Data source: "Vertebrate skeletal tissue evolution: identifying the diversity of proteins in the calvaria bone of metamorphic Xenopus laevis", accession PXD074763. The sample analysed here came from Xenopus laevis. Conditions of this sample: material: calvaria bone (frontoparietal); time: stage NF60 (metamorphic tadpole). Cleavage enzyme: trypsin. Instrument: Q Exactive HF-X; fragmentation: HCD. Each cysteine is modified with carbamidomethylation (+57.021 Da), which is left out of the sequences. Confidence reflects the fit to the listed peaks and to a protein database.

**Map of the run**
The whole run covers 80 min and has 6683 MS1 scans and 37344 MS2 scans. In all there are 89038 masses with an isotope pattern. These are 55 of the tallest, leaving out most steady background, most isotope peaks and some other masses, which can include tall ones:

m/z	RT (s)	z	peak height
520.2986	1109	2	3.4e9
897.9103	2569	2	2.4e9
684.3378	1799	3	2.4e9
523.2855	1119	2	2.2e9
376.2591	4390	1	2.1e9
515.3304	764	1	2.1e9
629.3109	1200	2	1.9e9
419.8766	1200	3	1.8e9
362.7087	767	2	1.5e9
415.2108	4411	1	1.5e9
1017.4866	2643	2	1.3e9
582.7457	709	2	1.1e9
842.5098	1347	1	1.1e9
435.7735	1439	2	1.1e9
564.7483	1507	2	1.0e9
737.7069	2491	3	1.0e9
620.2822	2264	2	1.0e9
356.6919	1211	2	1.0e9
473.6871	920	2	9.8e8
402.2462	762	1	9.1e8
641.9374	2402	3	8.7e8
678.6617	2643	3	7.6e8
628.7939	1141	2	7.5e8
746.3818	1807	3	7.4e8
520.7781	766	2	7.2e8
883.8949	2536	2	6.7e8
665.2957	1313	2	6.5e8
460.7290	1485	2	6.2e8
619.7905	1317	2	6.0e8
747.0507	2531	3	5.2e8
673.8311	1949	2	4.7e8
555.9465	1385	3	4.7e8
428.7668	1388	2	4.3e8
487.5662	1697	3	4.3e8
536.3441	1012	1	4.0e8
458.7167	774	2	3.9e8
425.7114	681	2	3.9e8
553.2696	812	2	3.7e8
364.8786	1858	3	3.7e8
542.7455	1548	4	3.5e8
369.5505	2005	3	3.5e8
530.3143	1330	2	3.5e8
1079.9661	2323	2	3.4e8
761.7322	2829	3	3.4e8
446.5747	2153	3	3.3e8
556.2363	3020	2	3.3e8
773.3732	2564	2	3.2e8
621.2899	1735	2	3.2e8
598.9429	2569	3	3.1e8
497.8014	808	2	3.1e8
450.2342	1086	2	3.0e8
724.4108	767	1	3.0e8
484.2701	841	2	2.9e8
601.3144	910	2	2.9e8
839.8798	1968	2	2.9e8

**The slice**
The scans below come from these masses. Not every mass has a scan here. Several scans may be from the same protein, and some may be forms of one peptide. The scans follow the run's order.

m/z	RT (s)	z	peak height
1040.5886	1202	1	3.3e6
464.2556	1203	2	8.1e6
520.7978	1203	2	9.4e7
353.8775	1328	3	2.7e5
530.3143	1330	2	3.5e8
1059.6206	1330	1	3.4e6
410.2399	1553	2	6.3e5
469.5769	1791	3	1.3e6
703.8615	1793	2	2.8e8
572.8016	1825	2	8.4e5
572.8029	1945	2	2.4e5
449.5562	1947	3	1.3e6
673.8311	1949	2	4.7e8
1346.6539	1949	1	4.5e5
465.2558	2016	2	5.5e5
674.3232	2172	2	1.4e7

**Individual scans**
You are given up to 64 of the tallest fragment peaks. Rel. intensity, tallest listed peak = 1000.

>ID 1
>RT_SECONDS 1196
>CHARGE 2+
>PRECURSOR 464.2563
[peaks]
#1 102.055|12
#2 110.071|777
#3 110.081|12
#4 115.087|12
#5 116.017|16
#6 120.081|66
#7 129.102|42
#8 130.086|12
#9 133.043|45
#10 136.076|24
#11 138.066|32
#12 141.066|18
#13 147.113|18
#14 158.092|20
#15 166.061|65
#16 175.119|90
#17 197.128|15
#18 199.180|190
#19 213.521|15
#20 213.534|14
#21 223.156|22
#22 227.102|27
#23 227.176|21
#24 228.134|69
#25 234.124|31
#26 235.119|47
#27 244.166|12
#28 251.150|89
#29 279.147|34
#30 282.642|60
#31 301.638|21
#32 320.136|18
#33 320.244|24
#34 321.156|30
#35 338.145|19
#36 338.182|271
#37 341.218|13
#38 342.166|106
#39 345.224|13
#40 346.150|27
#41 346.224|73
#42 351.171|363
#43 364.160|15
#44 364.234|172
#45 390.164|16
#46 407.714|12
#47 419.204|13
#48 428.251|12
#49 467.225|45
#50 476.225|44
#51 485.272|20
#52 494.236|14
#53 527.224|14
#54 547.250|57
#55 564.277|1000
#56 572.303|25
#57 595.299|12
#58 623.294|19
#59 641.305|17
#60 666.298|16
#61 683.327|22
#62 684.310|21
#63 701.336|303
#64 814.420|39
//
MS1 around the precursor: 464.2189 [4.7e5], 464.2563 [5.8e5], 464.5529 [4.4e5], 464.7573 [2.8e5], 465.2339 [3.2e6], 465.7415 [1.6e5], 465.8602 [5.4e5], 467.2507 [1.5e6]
Peptide candidates:
* IIHPEYR, confident
Source protein: Vitamin K-dependent protein C (XELAEV_18029874mg, A0A974HI22)
Fragment ions: {"y1": 175.119, "y2": 338.182, "y3": 467.225, "y4": 564.277, "y4++": 282.642, "y5": 701.336, "y5++": 351.171, "y6": 814.420, "y6++": 407.714, "b2": 227.176, "b3": 364.234, "y1-NH3": 158.092, "y2-NH3": 321.156, "y4-NH3": 547.250, "y5-H2O": 683.327, "y5-NH3": 684.310, "y5-H2O++": 342.166, "b3-H2O": 346.224, "a2": 199.180, "int. IH-CO": 223.156, "int. PE": 227.102, "int. HP": 235.119, "int. IH": 251.150, "int. HPE-H2O": 346.150, "int. HPE": 364.160, "int. PEY": 390.164, "int. HPEY": 527.224, "imm. E": 102.055, "imm. H": 110.071, "imm. Y": 136.076}

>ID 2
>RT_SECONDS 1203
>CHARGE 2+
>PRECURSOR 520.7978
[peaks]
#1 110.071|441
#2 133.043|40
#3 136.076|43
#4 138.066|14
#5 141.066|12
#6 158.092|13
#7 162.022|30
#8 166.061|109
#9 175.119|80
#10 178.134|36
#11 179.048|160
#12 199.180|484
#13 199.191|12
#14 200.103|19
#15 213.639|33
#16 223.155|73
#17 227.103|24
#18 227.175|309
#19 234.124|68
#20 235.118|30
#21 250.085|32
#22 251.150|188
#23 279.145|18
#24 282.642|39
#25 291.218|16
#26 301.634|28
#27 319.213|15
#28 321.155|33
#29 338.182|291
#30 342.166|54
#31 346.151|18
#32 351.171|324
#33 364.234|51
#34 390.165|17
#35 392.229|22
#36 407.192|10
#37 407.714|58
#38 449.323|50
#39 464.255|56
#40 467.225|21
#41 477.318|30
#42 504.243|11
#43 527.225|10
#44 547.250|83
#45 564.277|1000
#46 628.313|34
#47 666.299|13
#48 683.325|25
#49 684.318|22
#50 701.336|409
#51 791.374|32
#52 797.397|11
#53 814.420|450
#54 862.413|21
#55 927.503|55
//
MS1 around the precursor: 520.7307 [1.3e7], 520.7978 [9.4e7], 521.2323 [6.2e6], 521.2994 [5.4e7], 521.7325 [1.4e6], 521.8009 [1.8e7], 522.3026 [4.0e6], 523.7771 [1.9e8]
Against scan 1, the neutral mass is about 113.08 Da heavier. The two peak together, so the shorter may have broken off the longer in the ion source. Shared peaks include that scan's y2, y3, y4, y4++, y5, y5++, y6 and y6++. Moved by the same mass: that scan's b3 to 477.318 (b4 here).
Peptide candidates:
* IIIHPEYR, confident
Source protein: Vitamin K-dependent protein C (XELAEV_18029874mg, A0A974HI22)
Fragment ions: {"y1": 175.119, "y2": 338.182, "y3": 467.225, "y4": 564.277, "y4++": 282.642, "y5": 701.336, "y5++": 351.171, "y6": 814.420, "y6++": 407.714, "y7": 927.503, "y7++": 464.255, "b2": 227.175, "b4": 477.318, "y1-NH3": 158.092, "y2-NH3": 321.155, "y4-NH3": 547.250, "y5-H2O": 683.325, "y5-H2O++": 342.166, "y6-NH3": 797.397, "a2": 199.180, "a4": 449.323, "int. IH-CO": 223.155, "int. PE": 227.103, "int. HP": 235.118, "int. IH": 251.150, "int. IIH": 364.234, "int. PEY": 390.165, "int. HPEY": 527.225, "imm. H": 110.071, "imm. Y": 136.076}

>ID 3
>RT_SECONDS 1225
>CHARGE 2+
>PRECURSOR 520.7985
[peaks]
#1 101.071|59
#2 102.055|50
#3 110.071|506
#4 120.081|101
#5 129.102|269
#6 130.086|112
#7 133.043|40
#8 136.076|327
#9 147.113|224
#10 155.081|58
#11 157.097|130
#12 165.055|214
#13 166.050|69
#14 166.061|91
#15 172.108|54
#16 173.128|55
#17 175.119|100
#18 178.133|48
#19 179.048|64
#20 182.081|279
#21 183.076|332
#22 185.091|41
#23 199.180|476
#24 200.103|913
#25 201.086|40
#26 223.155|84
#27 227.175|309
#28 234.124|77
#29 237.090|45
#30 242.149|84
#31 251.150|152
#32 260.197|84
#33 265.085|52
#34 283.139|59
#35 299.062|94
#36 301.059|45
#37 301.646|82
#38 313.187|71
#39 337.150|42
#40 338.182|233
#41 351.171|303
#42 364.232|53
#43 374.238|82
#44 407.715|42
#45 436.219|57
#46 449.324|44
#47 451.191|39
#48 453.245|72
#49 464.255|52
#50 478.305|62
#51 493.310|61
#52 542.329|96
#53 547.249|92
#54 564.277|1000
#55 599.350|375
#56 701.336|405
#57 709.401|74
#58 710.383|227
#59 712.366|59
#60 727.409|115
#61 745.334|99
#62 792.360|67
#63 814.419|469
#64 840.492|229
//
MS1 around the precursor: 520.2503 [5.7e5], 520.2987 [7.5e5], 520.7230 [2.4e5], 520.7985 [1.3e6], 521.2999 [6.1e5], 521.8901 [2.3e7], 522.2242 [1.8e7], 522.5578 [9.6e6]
The same precursor as scan 2 and at about the same time. The peaks in common include that scan's y1, y2, y4, y5, y5++, y6, y6++ and y7++.
Peptide candidates:
* IIIHPEYR, fairly confident
Source protein: Vitamin K-dependent protein C (XELAEV_18029874mg, A0A974HI22)
Fragment ions: {"y1": 175.119, "y2": 338.182, "y4": 564.277, "y5": 701.336, "y5++": 351.171, "y6": 814.419, "y6++": 407.715, "y7++": 464.255, "b2": 227.175, "y4-NH3": 547.249, "a2": 199.180, "int. IH-CO": 223.155, "int. IH": 251.150, "int. IIH": 364.232, "imm. E": 102.055, "imm. H": 110.071, "imm. Y": 136.076}

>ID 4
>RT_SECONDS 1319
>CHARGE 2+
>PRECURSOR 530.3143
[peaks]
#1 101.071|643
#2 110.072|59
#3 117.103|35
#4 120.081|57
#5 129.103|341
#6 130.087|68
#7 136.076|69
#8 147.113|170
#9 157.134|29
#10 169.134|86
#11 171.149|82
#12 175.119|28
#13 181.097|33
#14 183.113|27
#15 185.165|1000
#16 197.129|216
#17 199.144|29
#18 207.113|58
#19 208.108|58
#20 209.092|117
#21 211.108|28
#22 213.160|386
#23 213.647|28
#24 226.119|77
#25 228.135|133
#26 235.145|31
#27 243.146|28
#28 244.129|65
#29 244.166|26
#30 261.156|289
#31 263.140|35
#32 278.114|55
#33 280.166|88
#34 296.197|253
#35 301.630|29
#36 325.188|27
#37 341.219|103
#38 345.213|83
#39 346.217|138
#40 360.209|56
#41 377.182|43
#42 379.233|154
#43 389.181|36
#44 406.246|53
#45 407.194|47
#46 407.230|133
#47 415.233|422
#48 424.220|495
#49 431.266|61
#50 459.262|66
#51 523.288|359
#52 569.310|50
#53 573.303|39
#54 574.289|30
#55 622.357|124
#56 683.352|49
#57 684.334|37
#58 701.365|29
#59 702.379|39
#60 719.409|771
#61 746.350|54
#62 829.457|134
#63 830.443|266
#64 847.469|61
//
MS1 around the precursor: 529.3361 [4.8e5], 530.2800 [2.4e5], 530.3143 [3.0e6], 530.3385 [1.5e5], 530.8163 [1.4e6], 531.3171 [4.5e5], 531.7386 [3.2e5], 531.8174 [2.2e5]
Peptide candidates:
* LVQPVVYNK, confident
Source protein: Vitamin K-dependent protein C (XELAEV_18029874mg, A0A974HI22)
Fragment ions: {"y1": 147.113, "y2": 261.156, "y3": 424.220, "y4": 523.288, "y5": 622.357, "y6": 719.409, "y6++": 360.209, "y7": 847.469, "b2": 213.160, "b3": 341.219, "y1-H2O": 129.103, "y1-NH3": 130.087, "y2-H2O": 243.146, "y2-NH3": 244.129, "y3-NH3": 407.194, "y6-NH3": 702.379, "y7-NH3": 830.443, "a2": 185.165, "int. PV-CO": 169.134, "int. VV-CO": 171.149, "int. PV": 197.129, "int. VV": 199.144, "int. QP": 226.119, "int. VQ": 228.135, "int. VY-CO": 235.145, "int. VY": 263.140, "int. YN": 278.114, "int. PVV": 296.197, "int. VQP": 325.188, "int. VYN": 377.182, "int. PVVY": 459.262, "int. PVVYN": 573.303, "imm. Q": 101.071, "imm. Y": 136.076}

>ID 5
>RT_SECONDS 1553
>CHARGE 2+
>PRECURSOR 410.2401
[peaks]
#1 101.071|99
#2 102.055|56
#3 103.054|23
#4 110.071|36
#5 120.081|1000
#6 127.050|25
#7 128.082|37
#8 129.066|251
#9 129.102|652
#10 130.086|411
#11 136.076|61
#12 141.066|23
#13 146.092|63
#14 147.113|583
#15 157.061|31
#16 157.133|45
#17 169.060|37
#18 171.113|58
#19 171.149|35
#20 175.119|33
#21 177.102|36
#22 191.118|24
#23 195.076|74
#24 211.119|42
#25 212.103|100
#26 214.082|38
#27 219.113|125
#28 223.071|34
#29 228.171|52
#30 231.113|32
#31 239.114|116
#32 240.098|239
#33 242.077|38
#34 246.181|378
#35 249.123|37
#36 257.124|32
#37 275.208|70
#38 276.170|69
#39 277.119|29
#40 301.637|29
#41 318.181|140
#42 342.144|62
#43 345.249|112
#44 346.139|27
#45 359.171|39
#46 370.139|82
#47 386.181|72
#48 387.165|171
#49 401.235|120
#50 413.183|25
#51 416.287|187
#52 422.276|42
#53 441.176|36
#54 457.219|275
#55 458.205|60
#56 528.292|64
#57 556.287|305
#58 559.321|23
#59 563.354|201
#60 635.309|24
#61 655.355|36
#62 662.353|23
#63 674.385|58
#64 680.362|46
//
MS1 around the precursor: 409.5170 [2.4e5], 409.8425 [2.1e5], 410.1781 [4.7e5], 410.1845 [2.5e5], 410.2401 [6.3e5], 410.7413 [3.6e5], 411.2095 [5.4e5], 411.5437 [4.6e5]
Peptide candidates:
* QQFAVVK, confident
Source protein: Vitamin K-dependent protein C (XELAEV_18029874mg, A0A974HI22)
Fragment ions: {"y1": 147.113, "y2": 246.181, "y3": 345.249, "y4": 416.287, "y5": 563.354, "b2": 257.124, "y1-H2O": 129.102, "y1-NH3": 130.086, "y2-H2O": 228.171, "y6-NH3": 674.385, "b2-H2O": 239.114, "b2-NH3": 240.098, "b3-H2O": 386.181, "b3-NH3": 387.165, "b4-H2O": 457.219, "b4-NH3": 458.205, "b5-H2O": 556.287, "b6-H2O": 655.355, "a1": 101.071, "p-H2O++": 401.235, "int. AV": 171.113, "int. FA-CO": 191.118, "int. FA": 219.113, "int. FAV": 318.181, "imm. F": 120.081}

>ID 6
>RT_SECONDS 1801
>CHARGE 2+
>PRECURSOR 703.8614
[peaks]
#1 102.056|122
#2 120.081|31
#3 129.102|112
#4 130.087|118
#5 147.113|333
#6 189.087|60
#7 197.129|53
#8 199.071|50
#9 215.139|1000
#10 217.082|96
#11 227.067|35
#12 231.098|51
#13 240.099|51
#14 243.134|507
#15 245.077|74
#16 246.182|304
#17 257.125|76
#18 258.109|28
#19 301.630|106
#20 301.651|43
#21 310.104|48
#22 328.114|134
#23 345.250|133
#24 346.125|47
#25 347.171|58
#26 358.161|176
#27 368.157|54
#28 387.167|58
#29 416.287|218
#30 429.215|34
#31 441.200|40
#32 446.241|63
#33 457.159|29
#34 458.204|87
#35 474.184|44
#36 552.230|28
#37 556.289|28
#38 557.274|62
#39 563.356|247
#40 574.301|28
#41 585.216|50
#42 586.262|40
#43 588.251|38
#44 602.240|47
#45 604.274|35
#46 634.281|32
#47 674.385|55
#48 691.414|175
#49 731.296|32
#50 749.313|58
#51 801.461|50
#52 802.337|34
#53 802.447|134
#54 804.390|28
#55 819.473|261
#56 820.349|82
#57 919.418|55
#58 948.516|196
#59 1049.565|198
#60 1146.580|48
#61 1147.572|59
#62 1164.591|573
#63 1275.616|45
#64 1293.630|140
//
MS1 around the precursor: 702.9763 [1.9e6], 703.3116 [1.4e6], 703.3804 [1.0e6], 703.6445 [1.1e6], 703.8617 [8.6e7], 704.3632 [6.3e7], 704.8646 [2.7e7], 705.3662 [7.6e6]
Compared with scan 5, the neutral mass is about 587.24 Da heavier. Recurring here: scan 5's y1, y2, y3, y4 and y5.
Peptide candidates:
* LEDTEQQFAVVK, confident
Source protein: Vitamin K-dependent protein C (XELAEV_18029874mg, A0A974HI22)
Fragment ions: {"y1": 147.113, "y2": 246.182, "y3": 345.250, "y4": 416.287, "y5": 563.356, "y6": 691.414, "y7": 819.473, "y8": 948.516, "y9": 1049.565, "y10": 1164.591, "y11": 1293.630, "b2": 243.134, "b3": 358.161, "b5": 588.251, "y1-H2O": 129.102, "y1-NH3": 130.087, "y6-NH3": 674.385, "y7-NH3": 802.447, "y10-H2O": 1146.580, "y10-NH3": 1147.572, "y11-H2O": 1275.616, "b4-H2O": 441.200, "a2": 215.139, "int. DT-CO": 189.087, "int. DT-H2O": 199.071, "int. DT": 217.082, "int. ED-H2O": 227.067, "int. TE": 231.098, "int. EQ-H2O": 240.099, "int. ED": 245.077, "int. QQ": 257.125, "int. EQ": 258.109, "int. EDT-H2O": 328.114, "int. EDT": 346.125, "int. QFA": 347.171, "int. QFAV": 446.241, "int. DTEQ": 474.184, "imm. E": 102.056, "imm. F": 120.081}

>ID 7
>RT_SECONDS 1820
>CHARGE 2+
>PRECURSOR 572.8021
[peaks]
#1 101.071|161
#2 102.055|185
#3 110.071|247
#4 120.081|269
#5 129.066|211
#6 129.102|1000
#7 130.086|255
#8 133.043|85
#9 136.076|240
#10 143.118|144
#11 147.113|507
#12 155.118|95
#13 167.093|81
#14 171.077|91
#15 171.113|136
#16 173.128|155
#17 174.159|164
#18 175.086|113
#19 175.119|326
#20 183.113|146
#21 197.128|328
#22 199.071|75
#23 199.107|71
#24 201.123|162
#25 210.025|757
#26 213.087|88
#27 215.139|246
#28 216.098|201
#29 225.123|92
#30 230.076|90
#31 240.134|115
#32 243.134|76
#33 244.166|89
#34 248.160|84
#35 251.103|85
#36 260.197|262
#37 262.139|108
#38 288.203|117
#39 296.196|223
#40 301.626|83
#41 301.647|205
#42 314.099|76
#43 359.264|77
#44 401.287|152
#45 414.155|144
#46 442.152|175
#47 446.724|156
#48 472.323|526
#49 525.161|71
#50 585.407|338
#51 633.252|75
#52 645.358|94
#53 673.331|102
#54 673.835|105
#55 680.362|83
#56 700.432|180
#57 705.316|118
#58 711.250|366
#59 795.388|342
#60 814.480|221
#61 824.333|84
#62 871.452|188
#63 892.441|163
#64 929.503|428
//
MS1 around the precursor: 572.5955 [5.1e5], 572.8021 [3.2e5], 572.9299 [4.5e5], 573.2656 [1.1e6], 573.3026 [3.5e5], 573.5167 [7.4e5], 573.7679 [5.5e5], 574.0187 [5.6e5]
Peptide candidates:
* TNDNDIALLR, confident
Source protein: Vitamin K-dependent protein C (XELAEV_18029874mg, A0A974HI22)
Fragment ions: {"y1": 175.119, "y2": 288.203, "y3": 401.287, "y4": 472.323, "y5": 585.407, "y6": 700.432, "y7": 814.480, "y8": 929.503, "b2": 216.098, "b2-NH3": 199.071, "b3-NH3": 314.099}

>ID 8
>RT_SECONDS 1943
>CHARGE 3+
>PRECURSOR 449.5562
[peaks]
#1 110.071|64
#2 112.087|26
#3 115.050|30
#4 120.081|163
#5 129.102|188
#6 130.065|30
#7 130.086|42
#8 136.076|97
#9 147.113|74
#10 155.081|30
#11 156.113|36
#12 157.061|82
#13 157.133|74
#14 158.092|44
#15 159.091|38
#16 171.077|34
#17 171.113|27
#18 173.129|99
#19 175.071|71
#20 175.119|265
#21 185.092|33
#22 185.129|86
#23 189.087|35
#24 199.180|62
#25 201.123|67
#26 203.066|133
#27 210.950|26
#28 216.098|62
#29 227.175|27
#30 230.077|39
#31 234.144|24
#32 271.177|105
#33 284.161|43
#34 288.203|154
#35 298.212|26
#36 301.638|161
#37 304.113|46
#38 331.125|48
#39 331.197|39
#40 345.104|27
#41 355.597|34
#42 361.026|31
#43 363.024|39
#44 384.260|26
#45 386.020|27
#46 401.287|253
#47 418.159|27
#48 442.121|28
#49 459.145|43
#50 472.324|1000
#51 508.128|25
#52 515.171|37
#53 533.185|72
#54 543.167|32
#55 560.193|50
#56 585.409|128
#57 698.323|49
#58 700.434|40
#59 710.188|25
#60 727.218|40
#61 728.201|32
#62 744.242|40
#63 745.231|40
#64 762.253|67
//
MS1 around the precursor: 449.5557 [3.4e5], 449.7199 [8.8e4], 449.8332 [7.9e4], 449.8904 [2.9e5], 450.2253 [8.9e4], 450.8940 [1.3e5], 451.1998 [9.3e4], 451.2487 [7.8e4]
Relative to scan 7, this peptide measures about 202.06 Da heavier. Shared peaks include scan 7's y1, y2, y3, y4, y5 and y6. Shifted by that mass: scan 7's b2 to 418.159 (b4 here).
Peptide candidates:
* SDTNDNDIALLR, confident
Source protein: Vitamin K-dependent protein C (XELAEV_18029874mg, A0A974HI22)
Fragment ions: {"y1": 175.119, "y2": 288.203, "y3": 401.287, "y4": 472.324, "y5": 585.409, "y6": 700.434, "b2": 203.066, "b3": 304.113, "b4": 418.159, "b5": 533.185, "b7": 762.253, "y1-NH3": 158.092, "y2-NH3": 271.177, "y3-NH3": 384.260, "b5-H2O": 515.171, "b7-H2O": 744.242, "b7-NH3": 745.231, "a2": 175.071, "int. IA-CO": 157.133, "int. IA": 185.129, "int. LL-CO": 199.180, "int. TN": 216.098, "int. LL": 227.175, "int. ND": 230.077, "int. IAL": 298.212, "int. DTN": 331.125, "int. DND": 345.104, "int. NDND": 459.145, "imm. R-NH3": 112.087}

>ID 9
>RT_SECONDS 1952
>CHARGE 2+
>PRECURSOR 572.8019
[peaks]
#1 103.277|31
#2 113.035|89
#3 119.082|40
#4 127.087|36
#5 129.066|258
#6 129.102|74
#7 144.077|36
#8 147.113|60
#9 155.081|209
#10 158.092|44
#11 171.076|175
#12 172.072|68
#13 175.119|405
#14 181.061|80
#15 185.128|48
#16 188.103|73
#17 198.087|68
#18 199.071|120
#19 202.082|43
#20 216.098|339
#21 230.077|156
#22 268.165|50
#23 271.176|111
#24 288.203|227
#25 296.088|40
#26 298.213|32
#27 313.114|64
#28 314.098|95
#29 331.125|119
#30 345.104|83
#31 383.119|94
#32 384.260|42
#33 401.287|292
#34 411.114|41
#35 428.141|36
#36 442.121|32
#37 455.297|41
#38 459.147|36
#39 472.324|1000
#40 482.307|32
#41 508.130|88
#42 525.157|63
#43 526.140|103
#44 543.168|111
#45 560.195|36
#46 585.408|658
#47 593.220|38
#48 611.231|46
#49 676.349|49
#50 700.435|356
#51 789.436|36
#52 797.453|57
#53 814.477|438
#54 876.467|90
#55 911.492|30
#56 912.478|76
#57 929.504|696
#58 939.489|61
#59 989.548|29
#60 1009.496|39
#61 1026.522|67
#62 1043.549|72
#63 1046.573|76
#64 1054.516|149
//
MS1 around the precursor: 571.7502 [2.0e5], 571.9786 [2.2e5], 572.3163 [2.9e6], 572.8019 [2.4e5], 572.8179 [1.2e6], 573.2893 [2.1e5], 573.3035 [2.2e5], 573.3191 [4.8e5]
Same precursor as scan 7, but 2 min later. The peaks in common include that scan's y1, y2, y3, y4, y5, y6, y7 and y8.
Peptide candidates:
* TNDNDIALLR, confident
Source protein: Vitamin K-dependent protein C (XELAEV_18029874mg, A0A974HI22)
Fragment ions: {"y1": 175.119, "y2": 288.203, "y3": 401.287, "y4": 472.324, "y5": 585.408, "y6": 700.435, "y7": 814.477, "y8": 929.504, "y9": 1043.549, "b2": 216.098, "b3": 331.125, "b5": 560.195, "y1-NH3": 158.092, "y2-NH3": 271.176, "y3-NH3": 384.260, "y4-NH3": 455.297, "y7-NH3": 797.453, "y8-H2O": 911.492, "y8-NH3": 912.478, "y9-NH3": 1026.522, "b2-H2O": 198.087, "b2-NH3": 199.071, "b3-H2O": 313.114, "b3-NH3": 314.098, "b4-NH3": 428.141, "b5-NH3": 543.168, "a2": 188.103, "int. IA": 185.128, "int. ND-CO": 202.082, "int. ND": 230.077, "int. IAL": 298.213, "int. DND": 345.104, "int. NDND": 459.147}

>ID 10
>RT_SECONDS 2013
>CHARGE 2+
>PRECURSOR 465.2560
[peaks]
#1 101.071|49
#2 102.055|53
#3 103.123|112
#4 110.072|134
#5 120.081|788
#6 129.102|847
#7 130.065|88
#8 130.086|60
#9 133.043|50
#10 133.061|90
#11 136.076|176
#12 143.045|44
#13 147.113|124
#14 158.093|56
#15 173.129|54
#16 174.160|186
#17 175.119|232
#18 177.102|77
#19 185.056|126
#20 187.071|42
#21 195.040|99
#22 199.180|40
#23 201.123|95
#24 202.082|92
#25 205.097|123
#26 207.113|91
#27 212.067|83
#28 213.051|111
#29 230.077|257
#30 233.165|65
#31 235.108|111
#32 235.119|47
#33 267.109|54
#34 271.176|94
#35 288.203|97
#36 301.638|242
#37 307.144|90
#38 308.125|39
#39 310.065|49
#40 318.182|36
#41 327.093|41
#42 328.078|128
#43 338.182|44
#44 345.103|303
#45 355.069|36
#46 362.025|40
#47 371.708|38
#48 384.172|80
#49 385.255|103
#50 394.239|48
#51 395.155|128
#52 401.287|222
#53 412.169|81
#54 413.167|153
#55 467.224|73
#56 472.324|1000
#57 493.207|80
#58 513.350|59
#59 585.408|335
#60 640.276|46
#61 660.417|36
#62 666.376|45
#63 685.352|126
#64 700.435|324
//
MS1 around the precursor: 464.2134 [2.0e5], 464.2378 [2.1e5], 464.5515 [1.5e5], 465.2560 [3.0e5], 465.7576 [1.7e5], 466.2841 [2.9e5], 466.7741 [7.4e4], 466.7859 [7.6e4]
Relative to scan 9, this peptide measures about 215.09 Da lighter. Shared peaks include that scan's y1, y2, y3, y4, y5 and y6. Moved by the same mass: scan 9's b5 to 345.103 (b3 here).
Peptide candidates:
* DNDIALLR, confident
Source protein: Vitamin K-dependent protein C (XELAEV_18029874mg, A0A974HI22)
Fragment ions: {"y1": 175.119, "y2": 288.203, "y3": 401.287, "y4": 472.324, "y5": 585.408, "y6": 700.435, "b2": 230.077, "b3": 345.103, "y1-NH3": 158.093, "y2-NH3": 271.176, "b2-H2O": 212.067, "b2-NH3": 213.051, "b3-H2O": 327.093, "b3-NH3": 328.078, "a2": 202.082}

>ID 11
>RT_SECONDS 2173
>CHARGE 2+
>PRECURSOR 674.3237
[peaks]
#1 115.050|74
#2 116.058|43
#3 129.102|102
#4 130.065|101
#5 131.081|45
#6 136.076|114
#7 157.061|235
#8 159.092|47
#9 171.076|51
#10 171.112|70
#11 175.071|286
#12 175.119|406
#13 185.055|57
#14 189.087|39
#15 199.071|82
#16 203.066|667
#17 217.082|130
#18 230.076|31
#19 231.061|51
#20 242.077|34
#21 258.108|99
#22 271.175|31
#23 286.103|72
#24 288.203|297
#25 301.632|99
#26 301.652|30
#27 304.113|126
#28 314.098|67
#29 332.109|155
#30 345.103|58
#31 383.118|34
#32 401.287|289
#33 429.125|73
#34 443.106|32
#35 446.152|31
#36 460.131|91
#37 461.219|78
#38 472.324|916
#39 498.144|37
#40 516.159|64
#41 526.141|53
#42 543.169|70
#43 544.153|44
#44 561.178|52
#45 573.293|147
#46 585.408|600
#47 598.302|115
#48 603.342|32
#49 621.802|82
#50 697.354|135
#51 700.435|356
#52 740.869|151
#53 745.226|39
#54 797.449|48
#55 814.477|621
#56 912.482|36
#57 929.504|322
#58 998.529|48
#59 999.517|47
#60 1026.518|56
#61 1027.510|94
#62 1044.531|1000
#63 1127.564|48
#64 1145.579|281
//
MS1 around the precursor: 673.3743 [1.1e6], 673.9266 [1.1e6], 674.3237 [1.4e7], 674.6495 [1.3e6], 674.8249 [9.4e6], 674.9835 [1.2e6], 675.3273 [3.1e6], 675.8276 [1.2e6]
Against scan 8, this peptide measures about 0.99 Da heavier. Shared peaks include that scan's b2, b3, y1, y2, y3, y4, y5 and y6.
Peptide candidates:
* SDTN[+0.9840]DNDIALLR, confident
Source protein: Vitamin K-dependent protein C (XELAEV_18029874mg, A0A974HI22)
Fragment ions: {"y1": 175.119, "y2": 288.203, "y3": 401.287, "y4": 472.324, "y5": 585.408, "y6": 700.435, "y7": 814.477, "y8": 929.504, "y9": 1044.531, "y10": 1145.579, "y10++": 573.293, "b2": 203.066, "b3": 304.113, "y2-NH3": 271.175, "y7-NH3": 797.449, "y8-NH3": 912.482, "y9-H2O": 1026.518, "y9-NH3": 1027.510, "y10-H2O": 1127.564, "y11-H2O++": 621.802, "b2-H2O": 185.055, "b3-H2O": 286.103, "b5-H2O": 516.159, "b7-H2O": 745.226, "a2": 175.071, "int. DT-CO": 189.087, "int. DT-H2O": 199.071, "int. DT": 217.082, "int. DN": 230.076, "int. N[+0.9840]D": 231.061, "int. DTN[+0.9840]-H2O": 314.098, "int. DTN[+0.9840]": 332.109, "int. N[+0.9840]DN": 345.103, "int. TN[+0.9840]DN": 446.152, "int. N[+0.9840]DND": 460.131}

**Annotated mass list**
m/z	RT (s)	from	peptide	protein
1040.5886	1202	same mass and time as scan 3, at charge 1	IIIHPEYR	Vitamin K-dependent protein C (A0A974HI22)
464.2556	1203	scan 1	IIHPEYR	Vitamin K-dependent protein C (A0A974HI22)
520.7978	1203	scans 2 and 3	IIIHPEYR	Vitamin K-dependent protein C (A0A974HI22)
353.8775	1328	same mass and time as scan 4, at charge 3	LVQPVVYNK	Vitamin K-dependent protein C (A0A974HI22)
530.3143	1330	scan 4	LVQPVVYNK	Vitamin K-dependent protein C (A0A974HI22)
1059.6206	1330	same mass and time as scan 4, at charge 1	LVQPVVYNK	Vitamin K-dependent protein C (A0A974HI22)
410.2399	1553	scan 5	QQFAVVK	Vitamin K-dependent protein C (A0A974HI22)
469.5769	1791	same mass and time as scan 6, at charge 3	LEDTEQQFAVVK	Vitamin K-dependent protein C (A0A974HI22)
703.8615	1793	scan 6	LEDTEQQFAVVK	Vitamin K-dependent protein C (A0A974HI22)
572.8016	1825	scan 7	TNDNDIALLR	Vitamin K-dependent protein C (A0A974HI22)
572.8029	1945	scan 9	TNDNDIALLR	Vitamin K-dependent protein C (A0A974HI22)
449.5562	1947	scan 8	SDTNDNDIALLR	Vitamin K-dependent protein C (A0A974HI22)
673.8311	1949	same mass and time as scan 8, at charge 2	SDTNDNDIALLR	Vitamin K-dependent protein C (A0A974HI22)
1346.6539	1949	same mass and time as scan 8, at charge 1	SDTNDNDIALLR	Vitamin K-dependent protein C (A0A974HI22)
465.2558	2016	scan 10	DNDIALLR	Vitamin K-dependent protein C (A0A974HI22)
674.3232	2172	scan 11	SDTN[+0.9840]DNDIALLR	Vitamin K-dependent protein C (A0A974HI22)

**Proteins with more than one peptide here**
- Scans 1, 2, 3, 4, 5, 6, 7, 8, 9, 10 and 11: 8 peptides of Vitamin K-dependent protein C (XELAEV_18029874mg, A0A974HI22). These scans cover residues 256-296 of its 455 residues.